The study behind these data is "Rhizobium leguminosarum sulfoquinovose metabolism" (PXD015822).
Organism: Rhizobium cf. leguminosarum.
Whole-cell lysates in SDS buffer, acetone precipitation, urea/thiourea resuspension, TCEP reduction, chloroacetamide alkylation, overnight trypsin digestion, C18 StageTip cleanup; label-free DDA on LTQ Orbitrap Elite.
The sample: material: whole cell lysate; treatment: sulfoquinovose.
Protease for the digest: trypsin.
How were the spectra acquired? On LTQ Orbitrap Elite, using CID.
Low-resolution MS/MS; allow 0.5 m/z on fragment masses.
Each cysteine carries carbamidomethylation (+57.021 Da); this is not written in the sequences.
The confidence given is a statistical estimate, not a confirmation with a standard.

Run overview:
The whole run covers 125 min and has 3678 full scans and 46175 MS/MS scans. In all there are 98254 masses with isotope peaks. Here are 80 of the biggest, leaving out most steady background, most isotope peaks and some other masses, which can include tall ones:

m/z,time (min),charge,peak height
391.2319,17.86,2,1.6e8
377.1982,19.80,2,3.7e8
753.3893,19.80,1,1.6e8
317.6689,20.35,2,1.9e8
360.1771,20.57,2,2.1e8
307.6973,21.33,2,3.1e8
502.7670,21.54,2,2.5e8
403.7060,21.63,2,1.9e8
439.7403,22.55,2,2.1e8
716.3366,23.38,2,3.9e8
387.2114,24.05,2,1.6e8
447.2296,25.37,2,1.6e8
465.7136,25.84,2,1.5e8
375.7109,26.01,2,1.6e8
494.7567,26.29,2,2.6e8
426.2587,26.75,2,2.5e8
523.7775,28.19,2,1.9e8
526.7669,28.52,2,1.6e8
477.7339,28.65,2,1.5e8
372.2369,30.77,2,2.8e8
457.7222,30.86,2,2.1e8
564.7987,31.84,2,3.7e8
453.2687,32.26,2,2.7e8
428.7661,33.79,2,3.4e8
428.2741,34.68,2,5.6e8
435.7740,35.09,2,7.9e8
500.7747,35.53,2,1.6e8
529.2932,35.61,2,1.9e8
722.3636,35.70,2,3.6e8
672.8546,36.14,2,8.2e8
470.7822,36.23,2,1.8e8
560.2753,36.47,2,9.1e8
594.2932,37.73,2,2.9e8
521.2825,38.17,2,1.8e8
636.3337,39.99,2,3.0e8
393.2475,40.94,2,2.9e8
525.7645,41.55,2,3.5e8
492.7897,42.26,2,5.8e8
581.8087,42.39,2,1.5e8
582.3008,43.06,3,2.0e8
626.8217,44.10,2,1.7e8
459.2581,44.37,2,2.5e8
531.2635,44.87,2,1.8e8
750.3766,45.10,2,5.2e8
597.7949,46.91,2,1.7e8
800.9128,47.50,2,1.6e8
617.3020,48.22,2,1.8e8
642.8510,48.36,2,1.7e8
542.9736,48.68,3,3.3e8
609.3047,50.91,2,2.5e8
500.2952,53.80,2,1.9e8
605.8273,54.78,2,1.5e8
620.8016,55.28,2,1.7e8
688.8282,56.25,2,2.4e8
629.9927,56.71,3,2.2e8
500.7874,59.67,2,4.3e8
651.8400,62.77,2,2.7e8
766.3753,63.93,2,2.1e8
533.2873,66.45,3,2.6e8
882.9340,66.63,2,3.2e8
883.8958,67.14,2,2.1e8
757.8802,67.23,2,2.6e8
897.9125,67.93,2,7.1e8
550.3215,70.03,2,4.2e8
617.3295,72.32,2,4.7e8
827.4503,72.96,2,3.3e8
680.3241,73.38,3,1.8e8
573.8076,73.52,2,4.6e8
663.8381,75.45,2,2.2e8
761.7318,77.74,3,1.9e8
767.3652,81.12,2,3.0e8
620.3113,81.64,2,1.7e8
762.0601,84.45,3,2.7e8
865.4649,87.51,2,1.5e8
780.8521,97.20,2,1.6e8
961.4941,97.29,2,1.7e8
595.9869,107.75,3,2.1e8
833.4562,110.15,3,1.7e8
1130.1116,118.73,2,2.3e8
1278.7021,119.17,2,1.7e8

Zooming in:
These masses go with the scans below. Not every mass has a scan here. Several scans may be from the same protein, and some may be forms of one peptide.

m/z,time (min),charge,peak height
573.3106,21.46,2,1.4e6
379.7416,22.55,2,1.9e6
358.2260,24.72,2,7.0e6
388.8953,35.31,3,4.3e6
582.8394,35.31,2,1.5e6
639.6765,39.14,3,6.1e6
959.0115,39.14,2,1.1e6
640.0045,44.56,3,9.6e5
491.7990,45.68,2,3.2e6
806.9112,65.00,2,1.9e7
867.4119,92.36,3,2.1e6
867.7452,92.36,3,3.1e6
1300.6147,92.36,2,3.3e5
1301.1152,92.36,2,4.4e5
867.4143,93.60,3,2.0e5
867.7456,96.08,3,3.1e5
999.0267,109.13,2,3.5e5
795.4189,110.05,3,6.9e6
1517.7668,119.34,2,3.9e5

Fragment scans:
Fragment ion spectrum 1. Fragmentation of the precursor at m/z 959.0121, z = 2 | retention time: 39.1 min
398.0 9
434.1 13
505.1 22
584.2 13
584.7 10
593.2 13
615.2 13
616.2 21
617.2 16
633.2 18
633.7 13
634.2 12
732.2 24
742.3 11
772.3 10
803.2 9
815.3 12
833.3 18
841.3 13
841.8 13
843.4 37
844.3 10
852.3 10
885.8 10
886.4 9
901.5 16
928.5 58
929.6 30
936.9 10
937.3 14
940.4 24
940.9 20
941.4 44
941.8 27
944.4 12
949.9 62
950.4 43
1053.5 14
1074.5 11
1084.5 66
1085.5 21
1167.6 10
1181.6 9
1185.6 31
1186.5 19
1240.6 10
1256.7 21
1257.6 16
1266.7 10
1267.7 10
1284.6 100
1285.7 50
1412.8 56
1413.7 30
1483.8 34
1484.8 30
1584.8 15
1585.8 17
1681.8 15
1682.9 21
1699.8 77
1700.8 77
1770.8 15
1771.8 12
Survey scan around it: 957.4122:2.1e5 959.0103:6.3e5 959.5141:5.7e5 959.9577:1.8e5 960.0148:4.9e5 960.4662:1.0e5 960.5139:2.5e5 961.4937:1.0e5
Candidate peptides:
* RPIYAGNAIQTVQATDAK (prob. 0.99)
From: Electron transfer flavoprotein subunit alpha (A4A59_00950, A0A154IM23, Rhizobium leguminosarum)
Peak annotations: y4 434.1 | y5 505.1 | y6 633.2 | y7 732.2 | y8 833.3 | y10 1074.5 | b7 772.3 | b8 843.4 | b10 1084.5 | b11 1185.6 | b11^2 593.2 | b12 1284.6 | b13 1412.8 | b14 1483.8 | b15 1584.8 | b16 1699.8 | b17 1770.8 | y6-H2O 615.2 | y6-NH3 616.2 | y9-NH3 944.4 | b5-NH3 584.2 | b11-H2O 1167.6 | b12-H2O 1266.7 | b16-H2O 1681.8 | a12 1256.7 | y8-H2O or a8 815.3 | precursor-H2O^2 949.9 | b8 13C 844.3 | b10 13C 1085.5 | b11 13C 1186.5 | b12-H2O 13C 1267.7 | b12 13C 1285.7 | b13 13C 1413.7 | b14 13C 1484.8 | b15 13C 1585.8 | b16 13C 1700.8 | b17 13C 1771.8

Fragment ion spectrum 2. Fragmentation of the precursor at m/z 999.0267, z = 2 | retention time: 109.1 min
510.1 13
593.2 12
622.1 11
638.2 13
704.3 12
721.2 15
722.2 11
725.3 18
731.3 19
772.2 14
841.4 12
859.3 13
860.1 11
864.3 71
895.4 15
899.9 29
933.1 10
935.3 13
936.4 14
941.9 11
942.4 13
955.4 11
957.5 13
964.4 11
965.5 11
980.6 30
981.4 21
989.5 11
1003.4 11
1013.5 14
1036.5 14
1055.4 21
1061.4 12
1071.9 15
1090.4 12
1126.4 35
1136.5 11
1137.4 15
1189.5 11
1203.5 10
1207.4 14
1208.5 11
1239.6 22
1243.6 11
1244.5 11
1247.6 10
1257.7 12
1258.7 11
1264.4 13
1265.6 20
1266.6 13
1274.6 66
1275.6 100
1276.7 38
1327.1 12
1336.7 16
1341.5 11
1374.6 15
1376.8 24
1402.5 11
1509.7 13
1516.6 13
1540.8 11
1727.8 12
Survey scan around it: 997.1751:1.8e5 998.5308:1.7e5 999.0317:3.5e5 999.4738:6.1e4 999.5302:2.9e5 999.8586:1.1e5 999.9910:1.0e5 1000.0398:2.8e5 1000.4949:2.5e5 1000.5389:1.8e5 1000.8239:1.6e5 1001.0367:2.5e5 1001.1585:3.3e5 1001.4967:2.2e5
Candidate peptides:
* VVAPDLYIACGISGAIQHL (prob. 0.99)
From: a variant or close relative of Electron transfer flavoprotein subunit alpha (A4A59_00950, A0A154IM23, Rhizobium leguminosarum)
Peak annotations: y4 510.1 | y6 638.2 | y7 725.3 | y9 895.4 | y10 1055.4 | y11 1126.4 | y12 1239.6 | y13 1402.5 | y16 1727.8 | y16^2 864.3 | y17^2 899.9 | b9 942.4 | a12 1244.5

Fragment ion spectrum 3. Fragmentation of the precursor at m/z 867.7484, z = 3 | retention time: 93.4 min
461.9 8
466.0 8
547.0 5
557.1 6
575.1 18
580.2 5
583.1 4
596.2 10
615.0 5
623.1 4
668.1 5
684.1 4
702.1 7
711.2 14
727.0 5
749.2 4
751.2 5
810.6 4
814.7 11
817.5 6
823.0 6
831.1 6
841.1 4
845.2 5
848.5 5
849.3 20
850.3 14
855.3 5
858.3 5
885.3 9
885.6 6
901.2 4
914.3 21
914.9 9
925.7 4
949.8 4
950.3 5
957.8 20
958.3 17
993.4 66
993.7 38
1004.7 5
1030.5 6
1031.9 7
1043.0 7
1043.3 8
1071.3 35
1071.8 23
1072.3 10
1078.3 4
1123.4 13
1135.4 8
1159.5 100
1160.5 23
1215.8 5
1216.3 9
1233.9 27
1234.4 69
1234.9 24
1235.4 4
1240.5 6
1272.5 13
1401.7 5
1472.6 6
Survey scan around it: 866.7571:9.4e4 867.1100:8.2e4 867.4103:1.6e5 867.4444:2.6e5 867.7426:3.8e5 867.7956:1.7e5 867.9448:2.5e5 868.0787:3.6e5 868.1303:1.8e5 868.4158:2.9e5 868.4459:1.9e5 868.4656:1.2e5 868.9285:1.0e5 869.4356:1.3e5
Candidate peptides:
* ADGSQGVASGAAMADAEIIAMNWHVK isolated at M+1 (prob. 0.90)
From: a variant or close relative of BMP family ABC transporter substrate-binding protein (A4U53_15435, A0A179BXS3, Rhizobium leguminosarum)
Peak annotations: y7 885.3 | y10 1240.5 | y17^2 914.3 | y18^2 957.8 | y19^2 993.4 | y20^2 1043.3 | y21^2 1071.3 | y22^2 1135.4 | b15-NH3 1272.5 | b19-H2O^2 849.3 | y14^2 or y6 814.7

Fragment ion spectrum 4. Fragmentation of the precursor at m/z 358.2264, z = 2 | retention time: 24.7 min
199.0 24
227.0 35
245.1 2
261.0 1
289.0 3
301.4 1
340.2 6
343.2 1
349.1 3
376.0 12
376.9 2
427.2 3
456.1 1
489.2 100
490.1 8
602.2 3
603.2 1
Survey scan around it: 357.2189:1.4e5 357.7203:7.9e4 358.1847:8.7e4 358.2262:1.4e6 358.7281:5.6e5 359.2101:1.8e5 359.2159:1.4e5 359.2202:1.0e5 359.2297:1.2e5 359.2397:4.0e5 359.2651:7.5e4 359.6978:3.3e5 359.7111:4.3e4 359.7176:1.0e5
Candidate peptides:
* IILSGGR (prob. 0.40)
* IIISGGR (prob. 0.40)
* LLISGGR (prob. 0.20)
From: Electron transfer flavoprotein subunit alpha (A4A59_00950, A0A154IM23, Rhizobium leguminosarum)
Peak annotations (first sequence): y3 289.0 | y4 376.0 | y5 489.2 | y6 602.2 | b2 227.0 | b3 340.2 | b4 427.2 | a2 199.0 | precursor-H2O^2 349.1 | y4 13C 376.9 | y5 13C 490.1 | y6 13C 603.2

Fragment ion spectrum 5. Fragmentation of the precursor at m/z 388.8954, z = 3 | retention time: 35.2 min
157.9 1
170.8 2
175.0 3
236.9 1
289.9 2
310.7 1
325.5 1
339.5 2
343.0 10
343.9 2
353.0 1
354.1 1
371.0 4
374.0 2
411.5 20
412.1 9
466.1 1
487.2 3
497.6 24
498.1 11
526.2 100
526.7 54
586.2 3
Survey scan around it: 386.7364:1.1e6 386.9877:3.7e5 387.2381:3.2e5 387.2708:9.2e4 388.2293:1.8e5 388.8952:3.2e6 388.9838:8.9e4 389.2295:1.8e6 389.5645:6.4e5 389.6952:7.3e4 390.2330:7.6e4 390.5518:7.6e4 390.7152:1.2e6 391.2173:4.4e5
Candidate peptides:
* IGGDVHVLVAGK (prob. 0.99)
From: Electron transfer flavoprotein subunit alpha (A4A59_00950, A0A154IM23, Rhizobium leguminosarum)
Peak annotations: y5 487.2 | y6 586.2 | y8^2 411.5 | y10^2 497.6 | y11^2 526.2 | b2 170.8 | b4 343.0 | b6^2 289.9

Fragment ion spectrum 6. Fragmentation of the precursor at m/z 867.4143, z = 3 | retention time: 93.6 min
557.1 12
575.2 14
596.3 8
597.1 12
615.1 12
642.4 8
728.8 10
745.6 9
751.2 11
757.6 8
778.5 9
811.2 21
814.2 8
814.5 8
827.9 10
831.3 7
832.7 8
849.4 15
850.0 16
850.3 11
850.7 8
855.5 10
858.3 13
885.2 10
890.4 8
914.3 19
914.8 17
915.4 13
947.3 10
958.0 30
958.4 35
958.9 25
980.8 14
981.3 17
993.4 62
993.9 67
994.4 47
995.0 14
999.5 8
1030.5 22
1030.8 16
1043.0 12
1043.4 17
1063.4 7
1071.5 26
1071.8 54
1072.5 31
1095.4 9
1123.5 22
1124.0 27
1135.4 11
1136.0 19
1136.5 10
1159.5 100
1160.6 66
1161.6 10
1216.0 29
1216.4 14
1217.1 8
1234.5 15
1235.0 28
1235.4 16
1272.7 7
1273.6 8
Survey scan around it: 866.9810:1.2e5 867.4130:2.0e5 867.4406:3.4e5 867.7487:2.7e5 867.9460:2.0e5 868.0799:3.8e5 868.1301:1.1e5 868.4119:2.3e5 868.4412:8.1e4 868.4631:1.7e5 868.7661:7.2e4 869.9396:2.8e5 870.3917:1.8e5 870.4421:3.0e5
Candidate peptides:
* ADGSQGVASGAAMADAEIIAMNWHVK (prob. 0.90)
From: a variant or close relative of BMP family ABC transporter substrate-binding protein (A4U53_15435, A0A179BXS3, Rhizobium leguminosarum)
Peak annotations: y6 814.2 | y15^2 850.7 | y17^2 914.8 | y18^2 958.4 | y19^2 993.9 | y20^2 1043.0 | y21^2 1071.8 | b7 615.1 | b17^2 745.6 | b15-NH3 1272.7 | y7 or b20-H2O^2 885.2

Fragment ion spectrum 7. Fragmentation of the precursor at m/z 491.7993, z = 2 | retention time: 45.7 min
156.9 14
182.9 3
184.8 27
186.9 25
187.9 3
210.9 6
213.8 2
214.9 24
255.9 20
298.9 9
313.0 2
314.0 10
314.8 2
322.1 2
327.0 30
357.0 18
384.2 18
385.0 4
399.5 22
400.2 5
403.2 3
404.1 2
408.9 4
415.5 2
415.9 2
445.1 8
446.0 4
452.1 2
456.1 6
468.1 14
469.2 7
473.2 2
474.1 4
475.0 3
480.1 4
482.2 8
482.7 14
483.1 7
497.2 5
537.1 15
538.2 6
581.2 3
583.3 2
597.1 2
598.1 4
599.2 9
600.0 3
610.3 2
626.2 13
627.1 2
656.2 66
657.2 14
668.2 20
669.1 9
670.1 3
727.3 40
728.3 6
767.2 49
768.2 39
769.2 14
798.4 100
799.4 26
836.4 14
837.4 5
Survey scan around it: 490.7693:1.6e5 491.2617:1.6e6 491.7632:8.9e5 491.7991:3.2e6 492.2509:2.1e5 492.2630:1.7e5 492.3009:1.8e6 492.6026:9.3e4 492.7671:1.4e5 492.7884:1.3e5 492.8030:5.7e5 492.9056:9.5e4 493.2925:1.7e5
Candidate peptides:
* ALAAGLEPIK (prob. 0.99)
From: BMP family ABC transporter substrate-binding protein (A4U53_15435, A0A179BXS3, Rhizobium leguminosarum)
Peak annotations: y3 357.0 | y5 599.2 | y6 656.2 | y7 727.3 | y8 798.4 | y8^2 399.5 | y9^2 456.1 | b2 184.8 | b3 255.9 | b4 327.0 | b5 384.2 | b6 497.2 | b7 626.2 | b9 836.4 | y4-H2O 468.1 | y5-H2O 581.2 | a2 156.9 | precursor-H2O^2 482.7 | y5 13C 600.0 | b7 13C 627.1 | y6 13C 657.2 | y7 13C 728.3 | y8 13C 799.4 | b9 13C 837.4

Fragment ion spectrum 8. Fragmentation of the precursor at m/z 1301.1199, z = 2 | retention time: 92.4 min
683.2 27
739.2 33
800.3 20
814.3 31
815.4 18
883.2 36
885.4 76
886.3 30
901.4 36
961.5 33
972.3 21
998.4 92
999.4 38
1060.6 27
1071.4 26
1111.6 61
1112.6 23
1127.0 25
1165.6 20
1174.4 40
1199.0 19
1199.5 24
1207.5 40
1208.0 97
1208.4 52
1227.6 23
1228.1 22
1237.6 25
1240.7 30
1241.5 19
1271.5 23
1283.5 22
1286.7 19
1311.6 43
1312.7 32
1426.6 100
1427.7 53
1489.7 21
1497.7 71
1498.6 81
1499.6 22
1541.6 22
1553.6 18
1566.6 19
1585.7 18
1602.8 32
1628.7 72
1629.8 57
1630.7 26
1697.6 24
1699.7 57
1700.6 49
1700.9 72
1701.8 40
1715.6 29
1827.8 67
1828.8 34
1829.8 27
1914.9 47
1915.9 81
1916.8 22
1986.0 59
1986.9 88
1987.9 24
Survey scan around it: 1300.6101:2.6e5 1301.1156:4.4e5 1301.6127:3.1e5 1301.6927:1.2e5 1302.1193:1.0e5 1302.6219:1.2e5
Candidate peptides:
* ADGSQGVASGAAMADAEIIAMNWHVK isolated at M+1 (prob. 0.99)
From: a variant or close relative of BMP family ABC transporter substrate-binding protein (A4U53_15435, A0A179BXS3, Rhizobium leguminosarum)
Peak annotations: y5 683.2 | y6 814.3 | y7 885.4 | y8 998.4 | y9 1111.6 | y10 1240.7 | y11 1311.6 | y12 1426.6 | y13 1497.7 | y14 1628.7 | y15 1699.7 | y17 1827.8 | y18 1914.9 | y19 1986.0 | y21^2 1071.4 | y24^2 1208.0 | b11 901.4 | b12 972.3 | b14 1174.4 | b17 1489.7 | b18 1602.8 | b19 1715.6 | b25^2 1227.6 | b11-H2O 883.2 | b15-H2O 1271.5 | b18-NH3 1585.7 | b19-H2O 1697.6 | y6 13C 815.4 | y7 13C 886.3 | y8 13C 999.4 | y9 13C 1112.6 | y11 13C 1312.7 | y12 13C 1427.7 | y13 13C 1498.6 | y14 13C 1629.8 | y15 13C 1700.6 | y17 13C 1828.8 | y19 13C 1986.9

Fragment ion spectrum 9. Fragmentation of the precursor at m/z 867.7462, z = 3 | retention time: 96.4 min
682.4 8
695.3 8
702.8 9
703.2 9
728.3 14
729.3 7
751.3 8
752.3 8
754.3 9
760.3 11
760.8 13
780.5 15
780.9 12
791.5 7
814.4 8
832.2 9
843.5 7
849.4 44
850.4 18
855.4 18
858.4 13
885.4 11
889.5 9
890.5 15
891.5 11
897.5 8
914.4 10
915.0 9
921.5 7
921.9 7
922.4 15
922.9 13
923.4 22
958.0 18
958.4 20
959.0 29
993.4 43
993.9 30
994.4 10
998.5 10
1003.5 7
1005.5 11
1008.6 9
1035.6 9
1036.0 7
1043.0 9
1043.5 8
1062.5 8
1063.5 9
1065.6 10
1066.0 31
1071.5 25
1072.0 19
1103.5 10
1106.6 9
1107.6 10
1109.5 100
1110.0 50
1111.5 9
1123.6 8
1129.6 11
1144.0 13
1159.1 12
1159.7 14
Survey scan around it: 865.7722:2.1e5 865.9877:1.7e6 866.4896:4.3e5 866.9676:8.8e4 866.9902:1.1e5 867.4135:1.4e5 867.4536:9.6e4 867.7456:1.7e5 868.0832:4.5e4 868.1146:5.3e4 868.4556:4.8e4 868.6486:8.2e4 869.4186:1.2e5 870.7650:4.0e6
Candidate peptides:
* ADGSQGVASGAAMADAEIIAMNWHVK isolated at M+1 (prob. 0.90)
From: a variant or close relative of BMP family ABC transporter substrate-binding protein (A4U53_15435, A0A179BXS3, Rhizobium leguminosarum)
Peak annotations: y6 814.4 | y7 885.4 | y8 998.5 | y9 1111.5 | y17^2 914.4 | y18^2 958.0 | y19^2 993.4 | y20^2 1043.0 | y21^2 1071.5 | b13 1103.5 | b19^2 858.4 | b23^2 1109.5 | y21-H2O^2 1062.5 | b19-H2O^2 849.4

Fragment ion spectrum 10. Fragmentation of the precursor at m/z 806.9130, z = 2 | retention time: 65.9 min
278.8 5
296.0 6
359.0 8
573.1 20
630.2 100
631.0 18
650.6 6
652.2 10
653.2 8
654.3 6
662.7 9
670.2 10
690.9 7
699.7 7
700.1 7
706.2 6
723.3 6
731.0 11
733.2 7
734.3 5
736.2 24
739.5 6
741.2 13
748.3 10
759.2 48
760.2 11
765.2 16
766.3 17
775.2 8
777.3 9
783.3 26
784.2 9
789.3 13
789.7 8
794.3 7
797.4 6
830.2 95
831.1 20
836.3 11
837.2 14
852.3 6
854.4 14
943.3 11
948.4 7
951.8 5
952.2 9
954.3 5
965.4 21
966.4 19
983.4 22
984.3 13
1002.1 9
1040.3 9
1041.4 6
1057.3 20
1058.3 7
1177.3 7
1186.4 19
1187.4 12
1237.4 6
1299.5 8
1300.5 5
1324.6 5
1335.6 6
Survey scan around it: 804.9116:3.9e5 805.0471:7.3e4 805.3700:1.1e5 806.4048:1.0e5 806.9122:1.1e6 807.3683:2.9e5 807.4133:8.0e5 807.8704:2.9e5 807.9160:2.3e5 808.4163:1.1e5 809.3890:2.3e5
Candidate peptides:
* ITVLENIAEGPDADR (prob. 0.99)
From: BMP family ABC transporter substrate-binding protein (A4U53_15435, A0A179BXS3, Rhizobium leguminosarum)
Peak annotations: y5 573.1 | y6 630.2 | y7 759.2 | y8 830.2 | y9 943.3 | y10 1057.3 | y11 1186.4 | y12 1299.5 | y13^2 699.7 | b6 670.2 | b7 783.3 | b8 854.4 | b9 983.4 | b3-H2O 296.0 | b6-H2O 652.2 | b7-H2O 765.2 | b7-NH3 766.3 | b8-H2O 836.3 | b9-H2O 965.4 | y7-H2O or y14-H2O^2 741.2 | y10-NH3 or b10 1040.3 | y6 13C 631.0 | y7 13C 760.2 | b7 13C 784.2 | y8 13C 831.1 | b9 13C 984.3 | y10 13C 1058.3 | y11 13C 1187.4 | y12 13C 1300.5

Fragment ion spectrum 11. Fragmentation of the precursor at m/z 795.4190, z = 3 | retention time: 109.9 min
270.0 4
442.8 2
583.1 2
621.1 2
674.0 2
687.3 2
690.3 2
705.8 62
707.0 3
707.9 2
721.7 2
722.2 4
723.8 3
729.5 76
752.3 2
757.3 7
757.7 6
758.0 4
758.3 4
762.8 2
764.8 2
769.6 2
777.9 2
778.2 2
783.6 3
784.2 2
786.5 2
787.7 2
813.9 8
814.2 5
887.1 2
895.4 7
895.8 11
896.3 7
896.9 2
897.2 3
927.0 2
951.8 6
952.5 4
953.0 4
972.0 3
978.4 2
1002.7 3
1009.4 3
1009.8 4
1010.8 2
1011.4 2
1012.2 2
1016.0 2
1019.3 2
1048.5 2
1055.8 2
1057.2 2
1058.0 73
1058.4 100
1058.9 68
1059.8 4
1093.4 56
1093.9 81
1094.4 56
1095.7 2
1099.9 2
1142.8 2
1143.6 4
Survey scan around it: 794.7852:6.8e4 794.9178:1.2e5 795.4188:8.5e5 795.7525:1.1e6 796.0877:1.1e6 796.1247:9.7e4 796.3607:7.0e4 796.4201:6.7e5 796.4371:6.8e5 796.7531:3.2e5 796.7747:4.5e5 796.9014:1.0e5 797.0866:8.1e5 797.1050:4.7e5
Candidate peptides:
* VVAPDLYIACGISGAIQHLAGMK (prob. 0.99)
From: a variant or close relative of Electron transfer flavoprotein subunit alpha (A4A59_00950, A0A154IM23, Rhizobium leguminosarum)
Peak annotations: y7 784.2 | y14^2 721.7 | y15^2 757.3 | y16^2 813.9 | y17^2 895.8 | y18^2 951.8 | y19^2 1009.4 | y20^2 1058.4 | y20^3 705.8 | y21^2 1093.9 | y21^3 729.5 | b3 270.0

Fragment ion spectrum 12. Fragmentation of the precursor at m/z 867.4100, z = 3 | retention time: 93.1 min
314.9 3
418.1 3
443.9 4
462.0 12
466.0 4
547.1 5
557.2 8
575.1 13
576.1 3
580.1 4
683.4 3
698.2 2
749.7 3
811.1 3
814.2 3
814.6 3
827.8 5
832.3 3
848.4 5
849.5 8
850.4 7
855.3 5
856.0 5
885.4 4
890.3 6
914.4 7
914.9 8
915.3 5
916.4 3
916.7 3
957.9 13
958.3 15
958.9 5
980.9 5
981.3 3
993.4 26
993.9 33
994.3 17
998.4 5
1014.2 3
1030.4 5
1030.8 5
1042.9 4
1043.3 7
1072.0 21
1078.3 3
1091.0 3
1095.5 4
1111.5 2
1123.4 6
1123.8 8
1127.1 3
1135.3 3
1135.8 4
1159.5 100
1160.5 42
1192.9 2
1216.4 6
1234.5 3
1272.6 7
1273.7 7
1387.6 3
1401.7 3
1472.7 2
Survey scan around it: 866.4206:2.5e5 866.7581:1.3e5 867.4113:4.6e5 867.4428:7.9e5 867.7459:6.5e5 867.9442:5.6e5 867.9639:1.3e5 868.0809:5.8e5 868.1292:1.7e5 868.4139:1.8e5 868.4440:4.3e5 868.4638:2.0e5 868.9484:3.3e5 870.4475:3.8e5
Same precursor as scan 6. Shared peaks include scan 6's y17^2, y18^2, y19^2 and y21^2.
Candidate peptides:
* ADGSQGVASGAAMADAEIIAMNWHVK (prob. 0.99)
From: a variant or close relative of BMP family ABC transporter substrate-binding protein (A4U53_15435, A0A179BXS3, Rhizobium leguminosarum)
Peak annotations: y5 683.4 | y7 885.4 | y8 998.4 | y9 1111.5 | y17^2 914.9 | y18^2 958.3 | y19^2 993.9 | y21^2 1072.0 | y22^2 1135.8

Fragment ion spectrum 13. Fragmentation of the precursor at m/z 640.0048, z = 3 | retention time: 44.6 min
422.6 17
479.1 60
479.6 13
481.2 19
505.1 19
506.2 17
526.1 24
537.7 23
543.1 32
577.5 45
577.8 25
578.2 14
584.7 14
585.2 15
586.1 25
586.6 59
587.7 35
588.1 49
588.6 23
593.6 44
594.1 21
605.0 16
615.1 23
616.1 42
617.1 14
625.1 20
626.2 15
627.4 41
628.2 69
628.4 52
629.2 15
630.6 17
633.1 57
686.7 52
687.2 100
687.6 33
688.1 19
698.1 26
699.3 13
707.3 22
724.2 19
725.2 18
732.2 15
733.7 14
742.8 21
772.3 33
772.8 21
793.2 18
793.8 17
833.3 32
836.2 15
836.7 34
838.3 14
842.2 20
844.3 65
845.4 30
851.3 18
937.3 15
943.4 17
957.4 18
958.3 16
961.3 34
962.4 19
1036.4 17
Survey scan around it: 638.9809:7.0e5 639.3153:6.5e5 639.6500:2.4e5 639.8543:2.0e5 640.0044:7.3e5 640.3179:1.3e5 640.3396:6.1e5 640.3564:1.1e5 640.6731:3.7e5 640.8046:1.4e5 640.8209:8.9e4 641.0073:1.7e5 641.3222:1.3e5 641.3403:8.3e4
Against scan 1, this peptide measures about 0.98 Da heavier. The peaks in common include that scan's b11^2, y5, y6, y7 and y8.
Candidate peptides:
* RPIYAGN(+0.98)AIQTVQATDAK (prob. 0.80)
From: Electron transfer flavoprotein subunit alpha (A4A59_00950, A0A154IM23, Rhizobium leguminosarum), if the peptide is right
Peak annotations: y5 505.1 | y6 633.1 | y7 732.2 | y8 833.3 | y9 961.3 | y9^2 481.2 | y10^2 537.7 | b8 844.3 | b8^2 422.6 | b9 957.4 | b9^2 479.1 | b10^2 543.1 | b11^2 593.6 | b13^2 707.3 | b14^2 742.8 | b15^2 793.2 | b8 13C 845.4 | y9 13C 962.4

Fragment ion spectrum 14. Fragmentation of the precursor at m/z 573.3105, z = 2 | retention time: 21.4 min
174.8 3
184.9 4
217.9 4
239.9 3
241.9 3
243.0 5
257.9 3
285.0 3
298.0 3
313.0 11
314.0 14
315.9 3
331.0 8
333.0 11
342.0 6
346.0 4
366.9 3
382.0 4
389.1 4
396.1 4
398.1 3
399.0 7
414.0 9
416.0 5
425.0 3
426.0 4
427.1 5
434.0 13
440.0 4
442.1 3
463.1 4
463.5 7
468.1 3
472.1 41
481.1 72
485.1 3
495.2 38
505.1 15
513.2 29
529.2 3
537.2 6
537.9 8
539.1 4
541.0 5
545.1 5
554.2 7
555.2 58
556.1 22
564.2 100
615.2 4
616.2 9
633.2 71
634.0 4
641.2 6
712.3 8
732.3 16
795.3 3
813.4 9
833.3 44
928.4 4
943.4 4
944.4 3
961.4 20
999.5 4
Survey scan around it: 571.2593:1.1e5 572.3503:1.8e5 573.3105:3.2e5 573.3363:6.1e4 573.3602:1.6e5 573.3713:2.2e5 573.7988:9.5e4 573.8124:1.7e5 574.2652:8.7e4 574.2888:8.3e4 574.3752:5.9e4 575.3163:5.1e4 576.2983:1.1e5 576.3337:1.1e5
Against scan 1, this peptide measures about 771.40 Da lighter. Recurring here: scan 1's y4, y5, y6, y7 and y8. Moved by the same mass: scan 1's b10 to 313.0 (b3 here), b11 to 414.0 (b4 here), b12 to 513.2 (b5 here), b13 to 641.2 (b6 here), b14 to 712.3 (b7 here).
Candidate peptides:
* AIQTVQATDAK (prob. 0.99)
From: Electron transfer flavoprotein subunit alpha (A4A59_00950, A0A154IM23, Rhizobium leguminosarum)
Peak annotations: y3 333.0 | y4 434.0 | y5 505.1 | y6 633.2 | y7 732.3 | y8 833.3 | y9 961.4 | y9^2 481.1 | b3 313.0 | b4 414.0 | b5 513.2 | b6 641.2 | b7 712.3 | b8 813.4 | b9 928.4 | b10 999.5 | y4-H2O 416.0 | y6-H2O 615.2 | y6-NH3 616.2 | y9-H2O 943.4 | y9-H2O^2 472.1 | b4-H2O 396.1 | b5-H2O 495.2 | b8-H2O 795.3 | a3 285.0 | a5 485.1 | precursor-H2O^2 564.2 | y6 13C 634.0

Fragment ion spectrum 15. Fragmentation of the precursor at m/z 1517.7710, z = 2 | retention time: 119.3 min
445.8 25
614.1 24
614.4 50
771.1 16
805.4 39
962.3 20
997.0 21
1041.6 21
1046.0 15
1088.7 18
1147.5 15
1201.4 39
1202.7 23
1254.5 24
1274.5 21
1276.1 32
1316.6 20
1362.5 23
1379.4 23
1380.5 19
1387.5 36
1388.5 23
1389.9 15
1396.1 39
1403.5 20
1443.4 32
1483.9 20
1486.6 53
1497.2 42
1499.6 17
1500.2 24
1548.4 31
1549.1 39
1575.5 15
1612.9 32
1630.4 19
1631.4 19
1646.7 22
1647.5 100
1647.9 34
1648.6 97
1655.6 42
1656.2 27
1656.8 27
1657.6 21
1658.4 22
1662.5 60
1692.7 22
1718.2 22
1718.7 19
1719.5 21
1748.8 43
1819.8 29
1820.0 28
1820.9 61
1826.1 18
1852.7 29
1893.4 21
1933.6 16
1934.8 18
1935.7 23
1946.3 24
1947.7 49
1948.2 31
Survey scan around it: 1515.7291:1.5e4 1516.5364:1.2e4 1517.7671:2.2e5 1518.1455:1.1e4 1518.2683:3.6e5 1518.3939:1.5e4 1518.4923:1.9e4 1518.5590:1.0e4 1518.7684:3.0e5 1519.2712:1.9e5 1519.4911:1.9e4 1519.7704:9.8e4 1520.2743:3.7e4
Candidate peptides:
* DEEAPIFQVADYGLVADLFDVLPELQK (prob. 0.90)
From: Electron transfer flavoprotein subunit alpha (A4A59_00950, A0A154IM23, Rhizobium leguminosarum)
Peak annotations: y5 614.4 | y10 1201.4 | y11 1316.6 | y12 1387.5 | y13 1486.6 | y15 1656.8 | y16 1819.8 | y25^2 1396.1 | b14 1548.4 | b15 1647.5 | b16 1718.7 | y12 13C 1388.5 | y15 13C 1657.6

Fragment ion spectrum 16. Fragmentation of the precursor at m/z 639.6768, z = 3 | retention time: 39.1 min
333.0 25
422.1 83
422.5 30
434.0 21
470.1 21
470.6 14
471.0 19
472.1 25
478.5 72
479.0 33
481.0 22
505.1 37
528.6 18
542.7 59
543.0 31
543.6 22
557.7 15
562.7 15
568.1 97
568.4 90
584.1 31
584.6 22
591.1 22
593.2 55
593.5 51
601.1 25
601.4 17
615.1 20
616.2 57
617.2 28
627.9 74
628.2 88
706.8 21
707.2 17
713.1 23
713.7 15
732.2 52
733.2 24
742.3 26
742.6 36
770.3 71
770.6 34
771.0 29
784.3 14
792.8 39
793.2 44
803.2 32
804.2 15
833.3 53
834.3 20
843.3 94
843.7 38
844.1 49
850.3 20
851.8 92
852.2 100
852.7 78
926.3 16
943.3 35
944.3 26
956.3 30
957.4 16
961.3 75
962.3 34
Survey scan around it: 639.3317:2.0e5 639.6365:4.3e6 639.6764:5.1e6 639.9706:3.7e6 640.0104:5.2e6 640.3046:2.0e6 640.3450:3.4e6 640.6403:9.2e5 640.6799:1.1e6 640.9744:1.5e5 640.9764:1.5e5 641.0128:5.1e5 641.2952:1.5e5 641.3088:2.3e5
Same neutral mass as scan 1, in a different charge state and at about the same time. The peaks in common include scan 1's b8, b11^2, y4, y5, y7 and y8.
Candidate peptides:
* RPIYAGNAIQTVQATDAK (prob. 0.99)
From: Electron transfer flavoprotein subunit alpha (A4A59_00950, A0A154IM23, Rhizobium leguminosarum)
Peak annotations: y3 333.0 | y4 434.0 | y5 505.1 | y7 732.2 | y8 833.3 | y9 961.3 | y9^2 481.0 | b5 601.1 | b8 843.3 | b8^2 422.1 | b9 956.3 | b9^2 478.5 | b10^2 542.7 | b11^2 593.2 | b13^2 706.8 | b14^2 742.3 | b15^2 792.8 | b16^2 850.3 | y7 13C 733.2 | y8 13C 834.3 | b9 13C 957.4 | y9 13C 962.3

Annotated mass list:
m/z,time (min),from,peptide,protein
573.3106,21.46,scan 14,AIQTVQATDAK,Electron transfer flavoprotein subunit alpha (A0A154IM23)
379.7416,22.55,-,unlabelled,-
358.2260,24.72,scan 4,IILSGGR (I or L uncertain),Electron transfer flavoprotein subunit alpha (A0A154IM23)
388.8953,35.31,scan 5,IGGDVHVLVAGK,Electron transfer flavoprotein subunit alpha (A0A154IM23)
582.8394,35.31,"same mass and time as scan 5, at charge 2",IGGDVHVLVAGK,Electron transfer flavoprotein subunit alpha (A0A154IM23)
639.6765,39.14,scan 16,RPIYAGNAIQTVQATDAK,Electron transfer flavoprotein subunit alpha (A0A154IM23)
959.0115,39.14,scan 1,RPIYAGNAIQTVQATDAK,Electron transfer flavoprotein subunit alpha (A0A154IM23)
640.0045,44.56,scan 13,RPIYAGN(+0.98)AIQTVQATDAK (uncertain),"Electron transfer flavoprotein subunit alpha (A0A154IM23), if the peptide is right"
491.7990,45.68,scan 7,ALAAGLEPIK,BMP family ABC transporter substrate-binding protein (A0A179BXS3)
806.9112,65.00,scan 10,ITVLENIAEGPDADR,BMP family ABC transporter substrate-binding protein (A0A179BXS3)
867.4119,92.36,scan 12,ADGSQGVASGAAMADAEIIAMNWHVK,a variant or close relative of BMP family ABC transporter substrate-binding protein (A0A179BXS3)
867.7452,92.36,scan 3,ADGSQGVASGAAMADAEIIAMNWHVK isolated at M+1,a variant or close relative of BMP family ABC transporter substrate-binding protein (A0A179BXS3)
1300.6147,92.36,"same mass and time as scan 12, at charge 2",ADGSQGVASGAAMADAEIIAMNWHVK,a variant or close relative of BMP family ABC transporter substrate-binding protein (A0A179BXS3)
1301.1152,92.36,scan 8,ADGSQGVASGAAMADAEIIAMNWHVK isolated at M+1,a variant or close relative of BMP family ABC transporter substrate-binding protein (A0A179BXS3)
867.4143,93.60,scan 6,ADGSQGVASGAAMADAEIIAMNWHVK,a variant or close relative of BMP family ABC transporter substrate-binding protein (A0A179BXS3)
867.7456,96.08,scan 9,ADGSQGVASGAAMADAEIIAMNWHVK isolated at M+1,a variant or close relative of BMP family ABC transporter substrate-binding protein (A0A179BXS3)
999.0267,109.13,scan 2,VVAPDLYIACGISGAIQHL,a variant or close relative of Electron transfer flavoprotein subunit alpha (A0A154IM23)
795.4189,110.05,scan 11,VVAPDLYIACGISGAIQHLAGMK,a variant or close relative of Electron transfer flavoprotein subunit alpha (A0A154IM23)
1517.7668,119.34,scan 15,DEEAPIFQVADYGLVADLFDVLPELQK,Electron transfer flavoprotein subunit alpha (A0A154IM23)

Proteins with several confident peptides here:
- Scans 1, 2, 4, 5, 11, 14, 15 and 16: 7 peptides of Electron transfer flavoprotein subunit alpha (A4A59_00950, A0A154IM23, Rhizobium leguminosarum) or of its close relatives. Scan 13 may belong here too.
- Scans 3, 6, 7, 8, 9, 10 and 12: 3 peptides of BMP family ABC transporter substrate-binding protein (A4U53_15435, A0A179BXS3, Rhizobium leguminosarum) or of its close relatives.